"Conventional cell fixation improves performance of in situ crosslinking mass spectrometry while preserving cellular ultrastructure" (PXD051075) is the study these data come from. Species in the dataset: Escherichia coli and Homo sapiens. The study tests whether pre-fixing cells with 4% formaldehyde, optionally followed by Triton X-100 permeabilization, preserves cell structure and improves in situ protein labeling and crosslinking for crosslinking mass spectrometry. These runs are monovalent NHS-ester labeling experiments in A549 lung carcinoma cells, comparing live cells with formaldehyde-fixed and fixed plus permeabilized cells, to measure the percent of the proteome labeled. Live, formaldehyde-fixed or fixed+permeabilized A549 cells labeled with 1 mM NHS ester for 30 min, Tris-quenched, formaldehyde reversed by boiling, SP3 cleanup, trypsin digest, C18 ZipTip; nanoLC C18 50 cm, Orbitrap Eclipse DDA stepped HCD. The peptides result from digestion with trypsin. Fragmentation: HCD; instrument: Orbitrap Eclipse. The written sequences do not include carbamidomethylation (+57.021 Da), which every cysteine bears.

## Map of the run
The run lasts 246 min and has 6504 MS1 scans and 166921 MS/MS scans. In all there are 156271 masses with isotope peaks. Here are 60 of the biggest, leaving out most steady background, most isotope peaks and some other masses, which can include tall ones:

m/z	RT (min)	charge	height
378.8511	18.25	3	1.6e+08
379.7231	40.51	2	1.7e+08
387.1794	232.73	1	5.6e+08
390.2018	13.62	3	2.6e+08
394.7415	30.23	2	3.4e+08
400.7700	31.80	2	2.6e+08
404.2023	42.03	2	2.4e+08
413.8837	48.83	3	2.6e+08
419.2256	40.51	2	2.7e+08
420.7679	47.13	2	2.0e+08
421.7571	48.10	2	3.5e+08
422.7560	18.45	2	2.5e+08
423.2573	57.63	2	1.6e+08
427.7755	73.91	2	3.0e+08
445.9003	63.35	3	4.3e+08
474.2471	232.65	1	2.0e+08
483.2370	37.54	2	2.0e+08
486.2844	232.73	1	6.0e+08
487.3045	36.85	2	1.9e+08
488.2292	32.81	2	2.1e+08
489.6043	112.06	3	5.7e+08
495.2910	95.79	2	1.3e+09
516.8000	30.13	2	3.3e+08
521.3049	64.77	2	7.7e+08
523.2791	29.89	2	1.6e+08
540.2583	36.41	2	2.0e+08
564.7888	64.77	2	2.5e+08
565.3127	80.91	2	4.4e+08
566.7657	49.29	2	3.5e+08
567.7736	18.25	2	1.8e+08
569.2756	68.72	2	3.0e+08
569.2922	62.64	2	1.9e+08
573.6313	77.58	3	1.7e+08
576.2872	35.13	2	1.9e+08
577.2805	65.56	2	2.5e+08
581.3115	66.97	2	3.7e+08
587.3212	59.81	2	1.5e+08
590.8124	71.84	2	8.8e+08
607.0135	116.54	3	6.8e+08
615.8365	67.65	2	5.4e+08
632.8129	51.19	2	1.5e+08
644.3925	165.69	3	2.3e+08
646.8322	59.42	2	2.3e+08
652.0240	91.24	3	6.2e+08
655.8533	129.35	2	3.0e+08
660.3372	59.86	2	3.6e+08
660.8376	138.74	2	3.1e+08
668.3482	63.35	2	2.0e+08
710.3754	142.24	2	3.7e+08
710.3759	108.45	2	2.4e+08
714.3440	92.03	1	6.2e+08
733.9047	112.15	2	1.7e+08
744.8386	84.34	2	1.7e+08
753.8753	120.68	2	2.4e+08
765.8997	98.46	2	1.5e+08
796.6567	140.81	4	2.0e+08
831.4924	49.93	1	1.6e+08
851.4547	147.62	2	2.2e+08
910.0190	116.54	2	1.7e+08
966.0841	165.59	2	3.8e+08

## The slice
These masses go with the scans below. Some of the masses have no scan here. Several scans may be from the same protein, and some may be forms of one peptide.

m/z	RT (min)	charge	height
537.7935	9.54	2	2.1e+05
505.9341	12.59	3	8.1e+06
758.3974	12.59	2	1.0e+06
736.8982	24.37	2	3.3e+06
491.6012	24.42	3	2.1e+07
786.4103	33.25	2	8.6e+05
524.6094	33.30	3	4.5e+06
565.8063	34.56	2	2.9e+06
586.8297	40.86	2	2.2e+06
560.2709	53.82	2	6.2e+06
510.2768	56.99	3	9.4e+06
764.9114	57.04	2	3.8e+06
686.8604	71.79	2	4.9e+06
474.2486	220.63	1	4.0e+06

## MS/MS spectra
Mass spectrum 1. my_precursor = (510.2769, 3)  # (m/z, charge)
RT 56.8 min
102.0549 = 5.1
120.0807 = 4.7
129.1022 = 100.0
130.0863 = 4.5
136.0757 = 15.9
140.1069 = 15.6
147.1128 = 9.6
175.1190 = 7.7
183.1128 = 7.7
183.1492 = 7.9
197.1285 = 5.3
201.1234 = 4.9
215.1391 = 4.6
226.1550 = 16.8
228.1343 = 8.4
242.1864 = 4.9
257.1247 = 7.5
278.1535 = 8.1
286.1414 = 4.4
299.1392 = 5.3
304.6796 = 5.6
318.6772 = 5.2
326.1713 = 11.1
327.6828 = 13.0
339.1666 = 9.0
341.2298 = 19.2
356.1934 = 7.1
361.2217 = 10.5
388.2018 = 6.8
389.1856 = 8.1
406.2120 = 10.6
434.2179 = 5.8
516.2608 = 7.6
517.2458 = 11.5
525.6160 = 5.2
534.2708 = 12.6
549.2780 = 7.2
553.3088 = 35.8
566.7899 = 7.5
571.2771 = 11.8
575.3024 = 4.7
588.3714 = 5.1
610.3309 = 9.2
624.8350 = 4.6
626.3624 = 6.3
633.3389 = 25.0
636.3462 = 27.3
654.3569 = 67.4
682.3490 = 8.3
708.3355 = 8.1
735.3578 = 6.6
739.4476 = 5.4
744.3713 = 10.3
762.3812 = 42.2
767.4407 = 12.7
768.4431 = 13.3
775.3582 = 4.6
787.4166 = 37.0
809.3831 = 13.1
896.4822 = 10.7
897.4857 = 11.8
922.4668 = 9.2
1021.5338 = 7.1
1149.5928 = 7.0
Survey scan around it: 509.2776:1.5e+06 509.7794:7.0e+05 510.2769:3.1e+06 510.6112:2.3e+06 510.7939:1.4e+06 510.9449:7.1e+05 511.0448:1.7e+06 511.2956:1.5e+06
Fragment ions: 147.1128 y1 +K, 278.1535 y2 +M, 406.2120 y3 +Q, 534.2708 y4 +Q, 633.3389 y5 +V, 762.3812 y6 +E, 341.2298 b2 +RK(prop), 553.3088 b4 +PD, 654.3569 b5 +T, 327.6828 b5^2+, 767.4407 b6 +I, 896.4822 b7 +E, 129.1022 y1-18, 130.0863 y1-17, 388.2018 y3-18, 389.1856 y3-17, 516.2608 y4-18, 517.2458 y4-17, 744.3713 y6-18, 636.3462 b5-18, 318.6772 b5-18^2+, 626.3624 a5, 739.4476 a6, 197.1285 internal TI-18, 215.1391 internal TI, 228.1343 internal VQ, 257.1247 internal QQ, 356.1934 internal VQQ, 102.0549 imm. E, 897.4857 b7 isotope
Shortlist:
1. RK(prop)PDTIEVQQMK: 90%

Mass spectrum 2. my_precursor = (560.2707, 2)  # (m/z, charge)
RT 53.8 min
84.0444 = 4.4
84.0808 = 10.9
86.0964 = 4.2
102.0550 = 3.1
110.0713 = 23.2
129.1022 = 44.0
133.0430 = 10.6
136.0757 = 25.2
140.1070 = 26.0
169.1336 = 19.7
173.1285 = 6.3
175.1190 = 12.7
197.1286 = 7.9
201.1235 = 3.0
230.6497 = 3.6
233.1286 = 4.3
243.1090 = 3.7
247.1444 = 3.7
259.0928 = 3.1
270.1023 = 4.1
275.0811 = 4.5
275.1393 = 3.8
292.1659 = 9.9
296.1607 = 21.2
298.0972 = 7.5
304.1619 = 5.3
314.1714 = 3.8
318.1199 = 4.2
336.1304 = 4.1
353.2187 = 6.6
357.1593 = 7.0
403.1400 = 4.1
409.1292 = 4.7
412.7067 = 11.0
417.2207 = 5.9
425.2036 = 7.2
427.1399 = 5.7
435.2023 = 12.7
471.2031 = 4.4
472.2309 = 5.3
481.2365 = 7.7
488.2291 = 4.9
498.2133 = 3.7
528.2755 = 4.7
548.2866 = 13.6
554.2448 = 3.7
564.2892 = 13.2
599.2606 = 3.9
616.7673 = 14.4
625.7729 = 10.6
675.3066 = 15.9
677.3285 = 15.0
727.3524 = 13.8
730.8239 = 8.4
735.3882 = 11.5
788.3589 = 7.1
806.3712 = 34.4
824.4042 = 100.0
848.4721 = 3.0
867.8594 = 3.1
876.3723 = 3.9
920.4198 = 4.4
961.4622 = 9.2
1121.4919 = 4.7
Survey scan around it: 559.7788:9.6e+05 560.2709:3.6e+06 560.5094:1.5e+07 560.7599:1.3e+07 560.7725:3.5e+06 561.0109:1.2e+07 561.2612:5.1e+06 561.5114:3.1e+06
Fragment ions: 175.1190 y1 +R, 304.1619 y2 +E, 435.2023 y3 +M, 548.2866 y4 +L, 677.3285 y5 +E, 806.3712 y6 +E, 314.1714 b2 +EK(prop), 788.3589 y6-18, 296.1607 b2-18, 425.2036 b3-18, 554.2448 b4-18, 102.0550 a1, 84.0444 imm. E-18, 86.0964 imm. L/I
Shortlist:
1. EK(prop)EELMER: 90%

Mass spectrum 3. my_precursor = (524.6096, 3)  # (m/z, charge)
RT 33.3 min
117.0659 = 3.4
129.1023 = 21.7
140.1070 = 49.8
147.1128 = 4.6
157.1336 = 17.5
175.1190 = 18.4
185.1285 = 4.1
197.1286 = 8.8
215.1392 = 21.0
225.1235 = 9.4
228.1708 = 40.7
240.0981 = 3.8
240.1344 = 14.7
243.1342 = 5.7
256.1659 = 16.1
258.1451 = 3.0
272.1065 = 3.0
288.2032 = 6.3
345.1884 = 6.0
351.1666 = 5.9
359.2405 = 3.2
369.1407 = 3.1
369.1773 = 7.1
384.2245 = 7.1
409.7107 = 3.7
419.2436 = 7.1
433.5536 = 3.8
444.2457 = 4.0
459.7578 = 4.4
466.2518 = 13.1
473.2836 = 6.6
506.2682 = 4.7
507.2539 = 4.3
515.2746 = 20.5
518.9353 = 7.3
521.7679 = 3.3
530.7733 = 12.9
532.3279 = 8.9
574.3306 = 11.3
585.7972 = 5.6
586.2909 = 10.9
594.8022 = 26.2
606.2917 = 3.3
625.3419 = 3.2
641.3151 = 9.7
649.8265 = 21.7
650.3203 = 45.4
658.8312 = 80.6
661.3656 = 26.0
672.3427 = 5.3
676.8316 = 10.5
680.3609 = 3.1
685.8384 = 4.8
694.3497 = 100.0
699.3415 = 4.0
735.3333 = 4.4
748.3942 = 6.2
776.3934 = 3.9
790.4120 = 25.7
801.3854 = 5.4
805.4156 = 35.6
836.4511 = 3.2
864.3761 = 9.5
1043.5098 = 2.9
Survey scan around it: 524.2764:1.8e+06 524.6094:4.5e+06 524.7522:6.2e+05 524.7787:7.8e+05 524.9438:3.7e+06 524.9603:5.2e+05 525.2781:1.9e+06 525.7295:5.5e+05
Fragment ions: 175.1190 y1 +R, 345.1884 y5^2+, 409.7107 y6^2+ +E, 466.2518 y7^2+ +L, 530.7733 y8^2+ +E, 594.8022 y9^2+ +Q, 658.8312 y10^2+ +Q, 694.3497 y11^2+ +A, 256.1659 b2 +K(prop)A, 384.2245 b3 +Q, 672.3427 y5-17, 801.3854 y6-17, 1043.5098 y8-17, 521.7679 y8-18^2+, 585.7972 y9-18^2+, 586.2909 y9-17^2+, 649.8265 y10-18^2+, 650.3203 y10-17^2+, 685.8384 y11-17^2+, 157.1336 a1, 228.1708 a2, 518.9353 precursor-17^3+, 215.1392 internal EL-28, 225.1235 internal EL-18, 243.1342 internal EL
Shortlist:
1. K(prop)AQQELEEQTRR: 85%

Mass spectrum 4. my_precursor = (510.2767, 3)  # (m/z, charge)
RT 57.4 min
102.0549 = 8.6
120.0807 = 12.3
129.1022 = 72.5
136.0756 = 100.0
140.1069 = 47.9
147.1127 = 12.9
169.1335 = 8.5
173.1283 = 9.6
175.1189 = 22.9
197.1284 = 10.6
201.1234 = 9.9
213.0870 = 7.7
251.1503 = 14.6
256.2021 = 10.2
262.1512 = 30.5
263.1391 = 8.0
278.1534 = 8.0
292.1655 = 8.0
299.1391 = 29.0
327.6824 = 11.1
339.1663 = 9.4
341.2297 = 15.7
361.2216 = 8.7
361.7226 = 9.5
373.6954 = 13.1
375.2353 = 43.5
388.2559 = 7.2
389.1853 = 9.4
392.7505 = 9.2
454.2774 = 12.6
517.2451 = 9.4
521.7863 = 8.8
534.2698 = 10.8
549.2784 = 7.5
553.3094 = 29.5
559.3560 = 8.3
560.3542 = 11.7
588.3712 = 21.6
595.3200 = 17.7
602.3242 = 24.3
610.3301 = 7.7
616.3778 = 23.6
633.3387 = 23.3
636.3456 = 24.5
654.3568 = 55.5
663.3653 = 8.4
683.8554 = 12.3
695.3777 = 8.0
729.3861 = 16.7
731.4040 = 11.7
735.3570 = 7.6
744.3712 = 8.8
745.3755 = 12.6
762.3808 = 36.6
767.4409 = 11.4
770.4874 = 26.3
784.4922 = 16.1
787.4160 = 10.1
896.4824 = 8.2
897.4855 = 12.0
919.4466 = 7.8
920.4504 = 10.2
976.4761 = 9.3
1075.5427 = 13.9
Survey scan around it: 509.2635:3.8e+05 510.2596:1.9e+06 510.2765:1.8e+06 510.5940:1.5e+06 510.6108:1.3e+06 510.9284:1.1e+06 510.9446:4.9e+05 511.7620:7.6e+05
Same precursor as scan 1. Recurring here: that scan's b5^2+, b6, b7, y1, y2, y4, y5 and y6.
Fragment ions: 147.1127 y1 +K, 278.1534 y2 +M, 534.2698 y4 +QQ, 633.3387 y5 +V, 762.3808 y6 +E, 341.2297 b2 +RK(prop), 553.3094 b4 +PD, 654.3568 b5 +T, 327.6824 b5^2+, 767.4409 b6 +I, 896.4824 b7 +E, 129.1022 y1-18, 389.1853 y3-17, 517.2451 y4-17, 744.3712 y6-18, 636.3456 b5-18, 102.0549 imm. E
Shortlist:
1. RK(prop)PDTIEVQQMK: 90%

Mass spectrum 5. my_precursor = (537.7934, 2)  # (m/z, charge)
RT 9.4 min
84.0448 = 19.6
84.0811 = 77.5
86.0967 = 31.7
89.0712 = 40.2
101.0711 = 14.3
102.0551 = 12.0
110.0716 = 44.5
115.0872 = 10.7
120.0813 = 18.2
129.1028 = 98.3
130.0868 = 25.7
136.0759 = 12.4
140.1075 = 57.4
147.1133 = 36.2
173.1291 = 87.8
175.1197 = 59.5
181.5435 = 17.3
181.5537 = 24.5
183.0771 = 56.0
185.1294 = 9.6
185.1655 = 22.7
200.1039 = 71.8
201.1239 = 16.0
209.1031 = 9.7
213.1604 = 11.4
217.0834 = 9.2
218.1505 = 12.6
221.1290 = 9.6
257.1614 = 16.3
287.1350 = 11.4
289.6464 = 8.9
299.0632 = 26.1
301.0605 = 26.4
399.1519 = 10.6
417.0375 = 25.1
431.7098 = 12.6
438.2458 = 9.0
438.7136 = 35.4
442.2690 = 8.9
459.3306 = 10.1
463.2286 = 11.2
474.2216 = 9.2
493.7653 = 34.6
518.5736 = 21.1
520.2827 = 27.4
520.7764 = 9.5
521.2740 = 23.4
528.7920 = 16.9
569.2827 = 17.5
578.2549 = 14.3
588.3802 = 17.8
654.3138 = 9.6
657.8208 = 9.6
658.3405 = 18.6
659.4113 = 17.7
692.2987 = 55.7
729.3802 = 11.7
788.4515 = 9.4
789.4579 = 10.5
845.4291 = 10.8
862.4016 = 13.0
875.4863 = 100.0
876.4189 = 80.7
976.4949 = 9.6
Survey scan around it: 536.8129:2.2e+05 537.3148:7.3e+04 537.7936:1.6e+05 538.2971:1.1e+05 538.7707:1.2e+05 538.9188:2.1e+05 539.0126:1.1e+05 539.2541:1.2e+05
Fragment ions: 147.1133 y1 +K, 218.1505 y2 +A, 459.3306 y4 +KL, 659.4113 y6 +AE, 788.4515 y7 +E, 875.4863 y8 +S, 438.2458 y8^2+, 200.1039 b2 +AQ, 287.1350 b3 +S, 129.1028 y1-18, 130.0868 y1-17, 201.1239 y2-17, 493.7653 y9-17^2+, 183.0771 b2-17, 399.1519 b4-17, 528.7920 precursor-18^2+, 442.2690 internal AEKL, 84.0448 imm. E-18, 84.0811 imm. K-17, 86.0967 imm. L/I, 101.0711 imm. Q, 102.0551 imm. E
Shortlist:
1. AQSEAEKLAK: 99%

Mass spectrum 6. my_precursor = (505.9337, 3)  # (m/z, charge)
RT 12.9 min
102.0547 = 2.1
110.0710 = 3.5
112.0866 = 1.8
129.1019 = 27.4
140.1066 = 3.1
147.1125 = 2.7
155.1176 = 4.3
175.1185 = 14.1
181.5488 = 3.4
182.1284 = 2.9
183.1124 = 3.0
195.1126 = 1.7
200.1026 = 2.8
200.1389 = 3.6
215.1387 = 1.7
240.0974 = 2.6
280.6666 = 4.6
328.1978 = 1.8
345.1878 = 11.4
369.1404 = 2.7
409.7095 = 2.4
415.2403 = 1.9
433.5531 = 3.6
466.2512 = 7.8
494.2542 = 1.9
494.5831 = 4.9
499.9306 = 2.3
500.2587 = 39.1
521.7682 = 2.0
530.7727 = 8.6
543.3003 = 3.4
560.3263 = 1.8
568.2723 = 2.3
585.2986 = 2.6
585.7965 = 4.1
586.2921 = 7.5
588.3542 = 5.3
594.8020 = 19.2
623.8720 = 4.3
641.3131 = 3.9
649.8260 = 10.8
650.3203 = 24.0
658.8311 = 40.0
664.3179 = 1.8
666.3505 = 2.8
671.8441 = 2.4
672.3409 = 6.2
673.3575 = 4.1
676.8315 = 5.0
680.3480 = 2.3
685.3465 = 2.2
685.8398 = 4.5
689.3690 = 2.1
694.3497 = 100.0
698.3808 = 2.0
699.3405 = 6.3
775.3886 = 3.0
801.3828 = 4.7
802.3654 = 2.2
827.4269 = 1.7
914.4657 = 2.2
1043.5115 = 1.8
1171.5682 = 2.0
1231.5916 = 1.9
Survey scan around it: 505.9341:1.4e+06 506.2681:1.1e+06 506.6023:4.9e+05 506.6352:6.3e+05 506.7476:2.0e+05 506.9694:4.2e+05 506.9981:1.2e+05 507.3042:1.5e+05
Compared with scan 3, this peptide measures about 56.03 Da lighter. Shared peaks include scan 3's y1, y5^2+, y6^2+, y7^2+, y8^2+, y9^2+, y10^2+ and y11^2+. Moved by the same mass: scan 3's b2 to 200.1389, b3 to 328.1978.
Fragment ions: 175.1185 y1 +R, 560.3263 y4 +QTR, 280.6666 y4^2+, 689.3690 y5 +E, 345.1878 y5^2+, 409.7095 y6^2+ +E, 466.2512 y7^2+ +L, 530.7727 y8^2+ +E, 594.8020 y9^2+ +Q, 658.8311 y10^2+ +Q, 694.3497 y11^2+ +A, 200.1389 b2 +KA, 328.1978 b3 +Q, 585.2986 b5 +QE, 698.3808 b6 +L, 827.4269 b7 +E, 415.2403 y3-17, 543.3003 y4-17, 672.3409 y5-17, 801.3828 y6-17, 914.4657 y7-17, 1043.5115 y8-17, 521.7682 y8-18^2+, 1171.5682 y9-17, 585.7965 y9-18^2+, 586.2921 y9-17^2+, 649.8260 y10-18^2+, 650.3203 y10-17^2+, 685.3465 y11-18^2+, 685.8398 y11-17^2+, 182.1284 b2-18, 183.1124 b2-17, 568.2723 b5-17, 499.9306 precursor-18^3+, 500.2587 precursor-17^3+, 200.1026 internal AQ, 102.0547 imm. E, 112.0866 imm. R-17
Shortlist:
1. KAQQELEEQTRR: 99%

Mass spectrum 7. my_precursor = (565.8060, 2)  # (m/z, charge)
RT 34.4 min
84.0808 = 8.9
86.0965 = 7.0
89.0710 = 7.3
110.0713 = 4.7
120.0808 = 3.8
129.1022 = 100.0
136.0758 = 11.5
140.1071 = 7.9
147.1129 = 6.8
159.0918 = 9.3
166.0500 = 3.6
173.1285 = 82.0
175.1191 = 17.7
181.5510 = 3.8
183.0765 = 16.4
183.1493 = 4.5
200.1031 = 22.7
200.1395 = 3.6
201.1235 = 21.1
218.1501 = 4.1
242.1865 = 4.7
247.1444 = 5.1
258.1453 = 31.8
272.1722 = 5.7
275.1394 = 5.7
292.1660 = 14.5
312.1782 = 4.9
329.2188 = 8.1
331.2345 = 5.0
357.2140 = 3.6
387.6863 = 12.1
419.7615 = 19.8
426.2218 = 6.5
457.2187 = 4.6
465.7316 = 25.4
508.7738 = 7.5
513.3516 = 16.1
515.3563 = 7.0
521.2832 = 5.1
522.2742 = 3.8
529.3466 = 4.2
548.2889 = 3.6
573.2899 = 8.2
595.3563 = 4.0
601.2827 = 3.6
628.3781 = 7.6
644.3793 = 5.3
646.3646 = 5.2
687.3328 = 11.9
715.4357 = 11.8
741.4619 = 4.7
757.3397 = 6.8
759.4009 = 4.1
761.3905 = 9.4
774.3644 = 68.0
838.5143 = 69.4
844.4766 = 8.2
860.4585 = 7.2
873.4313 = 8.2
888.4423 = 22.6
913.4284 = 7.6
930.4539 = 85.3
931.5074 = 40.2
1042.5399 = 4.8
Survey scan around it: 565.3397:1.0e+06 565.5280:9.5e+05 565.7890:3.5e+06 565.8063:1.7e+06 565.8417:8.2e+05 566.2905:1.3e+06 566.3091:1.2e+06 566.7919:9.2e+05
Against scan 5, this peptide measures about 56.03 Da heavier. Shared peaks include scan 5's b2, y1 and y2. Shifted by that mass: scan 5's y4 to 515.3563, y6 to 715.4357, y7 to 844.4766, y8 to 931.5074.
Fragment ions: 147.1129 y1 +K, 218.1501 y2 +A, 331.2345 y3 +L, 515.3563 y4 +K(prop), 715.4357 y6 +AE, 844.4766 y7 +E, 931.5074 y8 +S, 200.1031 b2 +AQ, 129.1022 y1-18, 200.1395 y2-18, 201.1235 y2-17, 1042.5399 y9-17, 521.2832 y9-18^2+, 183.0765 b2-17, 84.0808 imm. K-17, 86.0965 imm. L/I
Shortlist:
1. AQSEAEK(prop)LAK: 90%

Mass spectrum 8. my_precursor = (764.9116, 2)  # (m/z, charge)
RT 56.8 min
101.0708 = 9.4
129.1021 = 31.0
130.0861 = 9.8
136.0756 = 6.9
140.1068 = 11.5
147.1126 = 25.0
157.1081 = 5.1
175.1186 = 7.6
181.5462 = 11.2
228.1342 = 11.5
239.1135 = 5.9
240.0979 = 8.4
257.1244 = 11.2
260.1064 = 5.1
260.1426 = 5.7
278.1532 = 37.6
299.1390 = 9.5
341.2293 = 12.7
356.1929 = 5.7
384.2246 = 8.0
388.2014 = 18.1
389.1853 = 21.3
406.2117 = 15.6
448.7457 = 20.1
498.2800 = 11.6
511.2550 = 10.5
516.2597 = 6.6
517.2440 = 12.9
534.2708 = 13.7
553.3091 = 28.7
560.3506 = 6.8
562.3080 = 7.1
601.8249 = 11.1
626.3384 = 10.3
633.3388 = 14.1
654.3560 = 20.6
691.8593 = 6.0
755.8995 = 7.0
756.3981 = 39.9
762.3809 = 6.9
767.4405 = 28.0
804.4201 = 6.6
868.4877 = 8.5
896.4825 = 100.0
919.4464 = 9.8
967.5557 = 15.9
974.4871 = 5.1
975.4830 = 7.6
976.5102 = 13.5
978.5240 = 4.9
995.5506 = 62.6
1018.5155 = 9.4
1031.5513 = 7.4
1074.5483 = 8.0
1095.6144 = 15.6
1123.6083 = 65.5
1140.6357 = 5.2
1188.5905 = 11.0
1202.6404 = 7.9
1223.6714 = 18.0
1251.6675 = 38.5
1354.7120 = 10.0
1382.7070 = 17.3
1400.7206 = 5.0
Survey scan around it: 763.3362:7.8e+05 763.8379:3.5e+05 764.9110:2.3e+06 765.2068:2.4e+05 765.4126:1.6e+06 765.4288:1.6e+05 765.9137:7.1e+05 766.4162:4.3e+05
The same neutral mass as scan 1, in a different charge state and at about the same time. The peaks in common include that scan's b6, b7, y1, y2, y3, y4, y5 and y6.
Fragment ions: 147.1126 y1 +K, 278.1532 y2 +M, 406.2117 y3 +Q, 534.2708 y4 +Q, 633.3388 y5 +V, 762.3809 y6 +E, 976.5102 y8 +TI, 1188.5905 y10 +PD, 341.2293 b2 +RK(prop), 553.3091 b4 +PD, 654.3560 b5 +T, 767.4405 b6 +I, 384.2246 b6^2+, 896.4825 b7 +E, 448.7457 b7^2+, 995.5506 b8 +V, 498.2800 b8^2+, 1123.6083 b9 +Q, 562.3080 b9^2+, 1251.6675 b10 +Q, 626.3384 b10^2+, 1382.7070 b11 +M, 691.8593 b11^2+, 129.1021 y1-18, 130.0861 y1-17, 260.1426 y2-18, 388.2014 y3-18, 389.1853 y3-17, 516.2597 y4-18, 517.2440 y4-17, 1354.7120 y11-18, 978.5240 b8-17, 868.4877 a7, 967.5557 a8, 1095.6144 a9, 1223.6714 a10, 755.8995 precursor-18^2+, 756.3981 precursor-17^2+, 228.1342 internal VQ, 257.1244 internal QQ, 260.1064 internal QM, 356.1929 internal VQQ, 101.0708 imm. Q
Shortlist:
1. RK(prop)PDTIEVQQMK: 90%

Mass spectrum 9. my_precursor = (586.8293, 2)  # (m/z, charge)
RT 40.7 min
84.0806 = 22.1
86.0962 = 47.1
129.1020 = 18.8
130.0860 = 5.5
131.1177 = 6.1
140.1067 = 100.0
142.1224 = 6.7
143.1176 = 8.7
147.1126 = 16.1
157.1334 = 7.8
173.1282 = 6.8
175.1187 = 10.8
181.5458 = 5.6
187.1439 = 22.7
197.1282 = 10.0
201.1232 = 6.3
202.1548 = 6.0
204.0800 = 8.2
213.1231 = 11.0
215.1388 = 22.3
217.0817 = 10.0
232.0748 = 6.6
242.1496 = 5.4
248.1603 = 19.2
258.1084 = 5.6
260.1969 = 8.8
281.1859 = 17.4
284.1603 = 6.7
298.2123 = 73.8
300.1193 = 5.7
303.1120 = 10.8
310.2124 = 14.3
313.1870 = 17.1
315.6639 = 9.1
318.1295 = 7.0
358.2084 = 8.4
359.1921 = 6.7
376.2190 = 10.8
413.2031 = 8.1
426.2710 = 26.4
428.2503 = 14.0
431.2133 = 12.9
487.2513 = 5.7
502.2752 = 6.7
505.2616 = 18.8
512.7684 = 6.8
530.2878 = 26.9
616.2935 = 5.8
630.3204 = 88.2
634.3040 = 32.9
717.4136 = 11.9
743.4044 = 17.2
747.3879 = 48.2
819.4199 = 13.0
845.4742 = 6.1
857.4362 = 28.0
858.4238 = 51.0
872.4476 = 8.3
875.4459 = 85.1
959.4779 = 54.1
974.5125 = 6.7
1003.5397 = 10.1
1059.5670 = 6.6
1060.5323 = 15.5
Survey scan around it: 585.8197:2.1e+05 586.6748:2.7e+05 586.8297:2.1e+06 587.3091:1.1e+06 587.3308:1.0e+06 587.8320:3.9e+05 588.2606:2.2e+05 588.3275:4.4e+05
Fragment ions: 147.1126 y1 +K, 248.1603 y2 +T, 376.2190 y3 +Q, 505.2616 y4 +E, 634.3040 y5 +E, 747.3879 y6 +I, 875.4459 y7 +Q, 1059.5670 y8 +K(prop), 530.2878 y8^2+, 298.2123 b2 +LK(prop), 426.2710 b3 +Q, 129.1020 y1-18, 130.0860 y1-17, 358.2084 y3-18, 359.1921 y3-17, 487.2513 y4-18, 616.2935 y5-18, 857.4362 y7-18, 858.4238 y7-17, 281.1859 b2-17, 242.1496 internal QI, 258.1084 internal EQ, 313.1870 internal K(prop)Q, 84.0806 imm. K-17, 86.0962 imm. L/I
Shortlist:
1. LK(prop)QIEEQTK: 90%

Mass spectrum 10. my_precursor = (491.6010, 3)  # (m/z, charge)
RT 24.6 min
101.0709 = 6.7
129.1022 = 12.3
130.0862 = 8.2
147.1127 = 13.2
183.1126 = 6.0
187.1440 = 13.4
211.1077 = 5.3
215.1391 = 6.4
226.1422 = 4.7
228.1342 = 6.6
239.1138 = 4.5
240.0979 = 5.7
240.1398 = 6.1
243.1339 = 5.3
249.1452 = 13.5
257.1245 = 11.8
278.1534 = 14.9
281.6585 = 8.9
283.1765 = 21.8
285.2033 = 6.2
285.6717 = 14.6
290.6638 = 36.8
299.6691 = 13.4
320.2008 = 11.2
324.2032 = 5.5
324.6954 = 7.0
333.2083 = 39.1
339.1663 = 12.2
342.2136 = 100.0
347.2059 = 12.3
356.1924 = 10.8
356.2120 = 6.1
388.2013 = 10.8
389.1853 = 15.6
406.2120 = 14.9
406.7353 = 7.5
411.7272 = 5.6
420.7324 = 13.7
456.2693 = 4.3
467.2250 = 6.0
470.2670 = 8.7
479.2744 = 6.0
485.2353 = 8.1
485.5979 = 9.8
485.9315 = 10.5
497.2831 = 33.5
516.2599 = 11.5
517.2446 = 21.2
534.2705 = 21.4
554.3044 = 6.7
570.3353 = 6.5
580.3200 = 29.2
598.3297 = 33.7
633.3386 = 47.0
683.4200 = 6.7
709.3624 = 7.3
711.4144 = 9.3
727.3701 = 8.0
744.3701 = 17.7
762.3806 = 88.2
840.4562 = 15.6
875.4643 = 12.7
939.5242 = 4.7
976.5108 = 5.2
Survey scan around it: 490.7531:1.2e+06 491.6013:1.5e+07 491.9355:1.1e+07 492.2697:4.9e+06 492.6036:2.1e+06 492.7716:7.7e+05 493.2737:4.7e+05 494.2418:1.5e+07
Relative to scan 4, this peptide measures about 56.03 Da lighter. Shared peaks include scan 4's y1, y2, y4, y5 and y6. Moved by the same mass, divided by the ion's charge: that scan's b2 to 285.2033, b4 to 497.2831, b5 to 598.3297, b5^2+ to 299.6691, b6 to 711.4144.
Fragment ions: 147.1127 y1 +K, 278.1534 y2 +M, 406.2120 y3 +Q, 534.2705 y4 +Q, 633.3386 y5 +V, 762.3806 y6 +E, 875.4643 y7 +I, 976.5108 y8 +T, 285.2033 b2 +RK, 497.2831 b4 +PD, 249.1452 b4^2+, 598.3297 b5 +T, 299.6691 b5^2+, 711.4144 b6 +I, 356.2120 b6^2+, 840.4562 b7 +E, 420.7324 b7^2+, 939.5242 b8 +V, 470.2670 b8^2+, 129.1022 y1-18, 130.0862 y1-17, 388.2013 y3-18, 389.1853 y3-17, 516.2599 y4-18, 517.2446 y4-17, 744.3701 y6-18, 479.2744 b4-18, 240.1398 b4-18^2+, 580.3200 b5-18, 290.6638 b5-18^2+, 347.2059 b6-18^2+, 411.7272 b7-18^2+, 570.3353 a5, 683.4200 a6, 485.5979 precursor-18^3+, 187.1440 internal TI-28, 215.1391 internal TI, 228.1342 internal VQ, 243.1339 internal IE, 257.1245 internal QQ, 356.1924 internal VQQ, 485.2353 internal EVQQ, 101.0709 imm. Q, 485.9315 precursor-18^3+ isotope
Shortlist:
1. RKPDTIEVQQMK: 99%

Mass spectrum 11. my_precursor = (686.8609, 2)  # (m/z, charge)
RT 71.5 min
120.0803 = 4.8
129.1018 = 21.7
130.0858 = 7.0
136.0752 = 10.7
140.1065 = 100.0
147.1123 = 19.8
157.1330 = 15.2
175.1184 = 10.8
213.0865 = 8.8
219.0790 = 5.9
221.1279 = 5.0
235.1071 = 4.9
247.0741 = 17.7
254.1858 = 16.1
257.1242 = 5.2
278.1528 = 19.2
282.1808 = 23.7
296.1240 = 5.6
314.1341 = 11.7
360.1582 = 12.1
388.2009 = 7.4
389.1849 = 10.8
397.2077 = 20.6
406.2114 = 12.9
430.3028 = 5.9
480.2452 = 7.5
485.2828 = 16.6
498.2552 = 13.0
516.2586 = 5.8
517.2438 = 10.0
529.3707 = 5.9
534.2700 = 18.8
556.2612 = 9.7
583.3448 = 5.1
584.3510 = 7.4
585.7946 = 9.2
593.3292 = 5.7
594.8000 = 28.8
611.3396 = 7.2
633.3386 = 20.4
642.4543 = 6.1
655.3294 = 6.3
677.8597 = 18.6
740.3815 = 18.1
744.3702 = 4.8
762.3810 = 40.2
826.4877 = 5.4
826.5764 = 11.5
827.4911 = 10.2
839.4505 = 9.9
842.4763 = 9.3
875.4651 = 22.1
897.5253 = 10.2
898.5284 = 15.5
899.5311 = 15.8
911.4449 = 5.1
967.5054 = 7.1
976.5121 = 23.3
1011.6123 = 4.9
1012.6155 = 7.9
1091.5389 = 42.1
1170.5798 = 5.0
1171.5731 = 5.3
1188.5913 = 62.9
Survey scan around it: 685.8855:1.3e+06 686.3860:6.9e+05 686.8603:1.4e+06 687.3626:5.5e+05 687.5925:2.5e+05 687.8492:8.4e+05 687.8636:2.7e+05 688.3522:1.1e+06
Relative to scan 4, the neutral mass is about 156.10 Da lighter. Recurring here: that scan's y1, y2, y4, y5 and y6. Shifted by that mass: scan 4's b4 to 397.2077 (b3 here), b5 to 498.2552 (b4 here), b6 to 611.3396 (b5 here), b7 to 740.3815 (b6 here).
Fragment ions: 147.1123 y1 +K, 278.1528 y2 +M, 406.2114 y3 +Q, 534.2700 y4 +Q, 633.3386 y5 +V, 762.3810 y6 +E, 875.4651 y7 +I, 976.5121 y8 +T, 1091.5389 y9 +D, 1188.5913 y10 +P, 594.8000 y10^2+, 282.1808 b2 +K(prop)P, 397.2077 b3 +D, 498.2552 b4 +T, 611.3396 b5 +I, 740.3815 b6 +E, 839.4505 b7 +V, 967.5054 b8 +Q, 129.1018 y1-18, 130.0858 y1-17, 388.2009 y3-18, 389.1849 y3-17, 516.2586 y4-18, 517.2438 y4-17, 744.3702 y6-18, 1170.5798 y10-18, 1171.5731 y10-17, 585.7946 y10-18^2+, 480.2452 b4-18, 593.3292 b5-18, 157.1330 a1, 254.1858 a2, 583.3448 a5, 677.8597 precursor-18^2+, 213.0865 internal PD, 257.1242 internal QQ, 296.1240 internal PDT-18, 314.1341 internal PDT, 556.2612 internal PDTIE, 655.3294 internal PDTIEV
Shortlist:
1. K(prop)PDTIEVQQMK: 70%
2. (prop)-KPDTIEVQQMK: 20%
Positional isomers that this scan does not fully resolve.

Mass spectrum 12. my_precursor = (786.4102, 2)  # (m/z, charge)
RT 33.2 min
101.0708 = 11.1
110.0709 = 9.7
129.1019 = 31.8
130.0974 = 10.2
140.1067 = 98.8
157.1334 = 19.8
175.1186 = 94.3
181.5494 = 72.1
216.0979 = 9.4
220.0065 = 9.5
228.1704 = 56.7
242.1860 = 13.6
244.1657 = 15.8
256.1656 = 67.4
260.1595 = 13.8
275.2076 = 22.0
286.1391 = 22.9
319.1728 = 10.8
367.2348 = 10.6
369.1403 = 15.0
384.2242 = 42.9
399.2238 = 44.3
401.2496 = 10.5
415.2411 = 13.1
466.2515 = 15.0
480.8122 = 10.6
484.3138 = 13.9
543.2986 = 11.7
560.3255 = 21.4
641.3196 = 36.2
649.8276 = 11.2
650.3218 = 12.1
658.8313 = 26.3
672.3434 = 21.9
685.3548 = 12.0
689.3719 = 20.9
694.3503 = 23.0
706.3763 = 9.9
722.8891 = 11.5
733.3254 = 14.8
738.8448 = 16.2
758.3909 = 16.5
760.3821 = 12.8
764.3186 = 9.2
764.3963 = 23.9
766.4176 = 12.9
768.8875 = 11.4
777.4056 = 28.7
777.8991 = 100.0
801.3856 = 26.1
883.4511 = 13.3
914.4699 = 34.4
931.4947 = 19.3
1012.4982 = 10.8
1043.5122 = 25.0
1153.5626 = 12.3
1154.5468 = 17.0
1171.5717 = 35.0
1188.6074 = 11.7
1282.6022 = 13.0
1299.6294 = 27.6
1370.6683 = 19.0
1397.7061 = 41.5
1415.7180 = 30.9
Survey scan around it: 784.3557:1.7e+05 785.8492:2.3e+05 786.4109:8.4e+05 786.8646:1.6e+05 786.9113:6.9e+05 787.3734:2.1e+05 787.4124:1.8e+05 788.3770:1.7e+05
Same neutral mass as scan 3, in a different charge state and at about the same time. Shared peaks include that scan's b2, b3, y1, y7^2+, y10^2+ and y11^2+.
Fragment ions: 175.1186 y1 +R, 560.3255 y4 +QTR, 689.3719 y5 +E, 931.4947 y7 +LE, 466.2515 y7^2+, 1188.6074 y9 +QE, 658.8313 y10^2+ +Q, 694.3503 y11^2+ +A, 256.1656 b2 +K(prop)A, 384.2242 b3 +Q, 641.3196 b5 +QE, 883.4511 b7 +LE, 1012.4982 b8 +E, 1397.7061 b11 +QTR, 415.2411 y3-17, 543.2986 y4-17, 672.3434 y5-17, 801.3856 y6-17, 914.4699 y7-17, 1043.5122 y8-17, 1171.5717 y9-17, 1299.6294 y10-17, 649.8276 y10-18^2+, 650.3218 y10-17^2+, 1370.6683 y11-17, 157.1334 a1, 228.1704 a2, 777.4056 precursor-18^2+, 777.8991 precursor-17^2+, 101.0708 imm. Q
Shortlist:
1. K(prop)AQQELEEQTRR: 85%

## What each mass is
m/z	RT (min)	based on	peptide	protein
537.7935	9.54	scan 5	AQSEAEKLAK	MSN
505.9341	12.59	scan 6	KAQQELEEQTRR	MSN
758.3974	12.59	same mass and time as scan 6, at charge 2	KAQQELEEQTRR	MSN
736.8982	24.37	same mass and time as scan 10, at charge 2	RKPDTIEVQQMK	MSN (or a close relative)
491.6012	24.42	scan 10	RKPDTIEVQQMK	MSN (or a close relative)
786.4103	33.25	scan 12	K(prop)AQQELEEQTRR	MSN
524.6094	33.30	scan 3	K(prop)AQQELEEQTRR	MSN
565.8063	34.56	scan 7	AQSEAEK(prop)LAK	MSN
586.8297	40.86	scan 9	LK(prop)QIEEQTK	MSN
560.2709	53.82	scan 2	EK(prop)EELMER	MSN (or a close relative)
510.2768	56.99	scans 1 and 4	RK(prop)PDTIEVQQMK	MSN (or a close relative)
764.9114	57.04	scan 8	RK(prop)PDTIEVQQMK	MSN (or a close relative)
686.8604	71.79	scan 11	K(prop)PDTIEVQQMK (site uncertain)	MSN (or a close relative)
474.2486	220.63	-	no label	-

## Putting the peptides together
- Scans 1, 2, 3, 4, 5, 6, 7, 8, 9, 10, 11 and 12: 6 peptides of Moesin (MSN, P26038). These scans cover residues 295-306, 343-371 and 382-391 of its 577 residues. 3 of the peptides could also come from a close relative.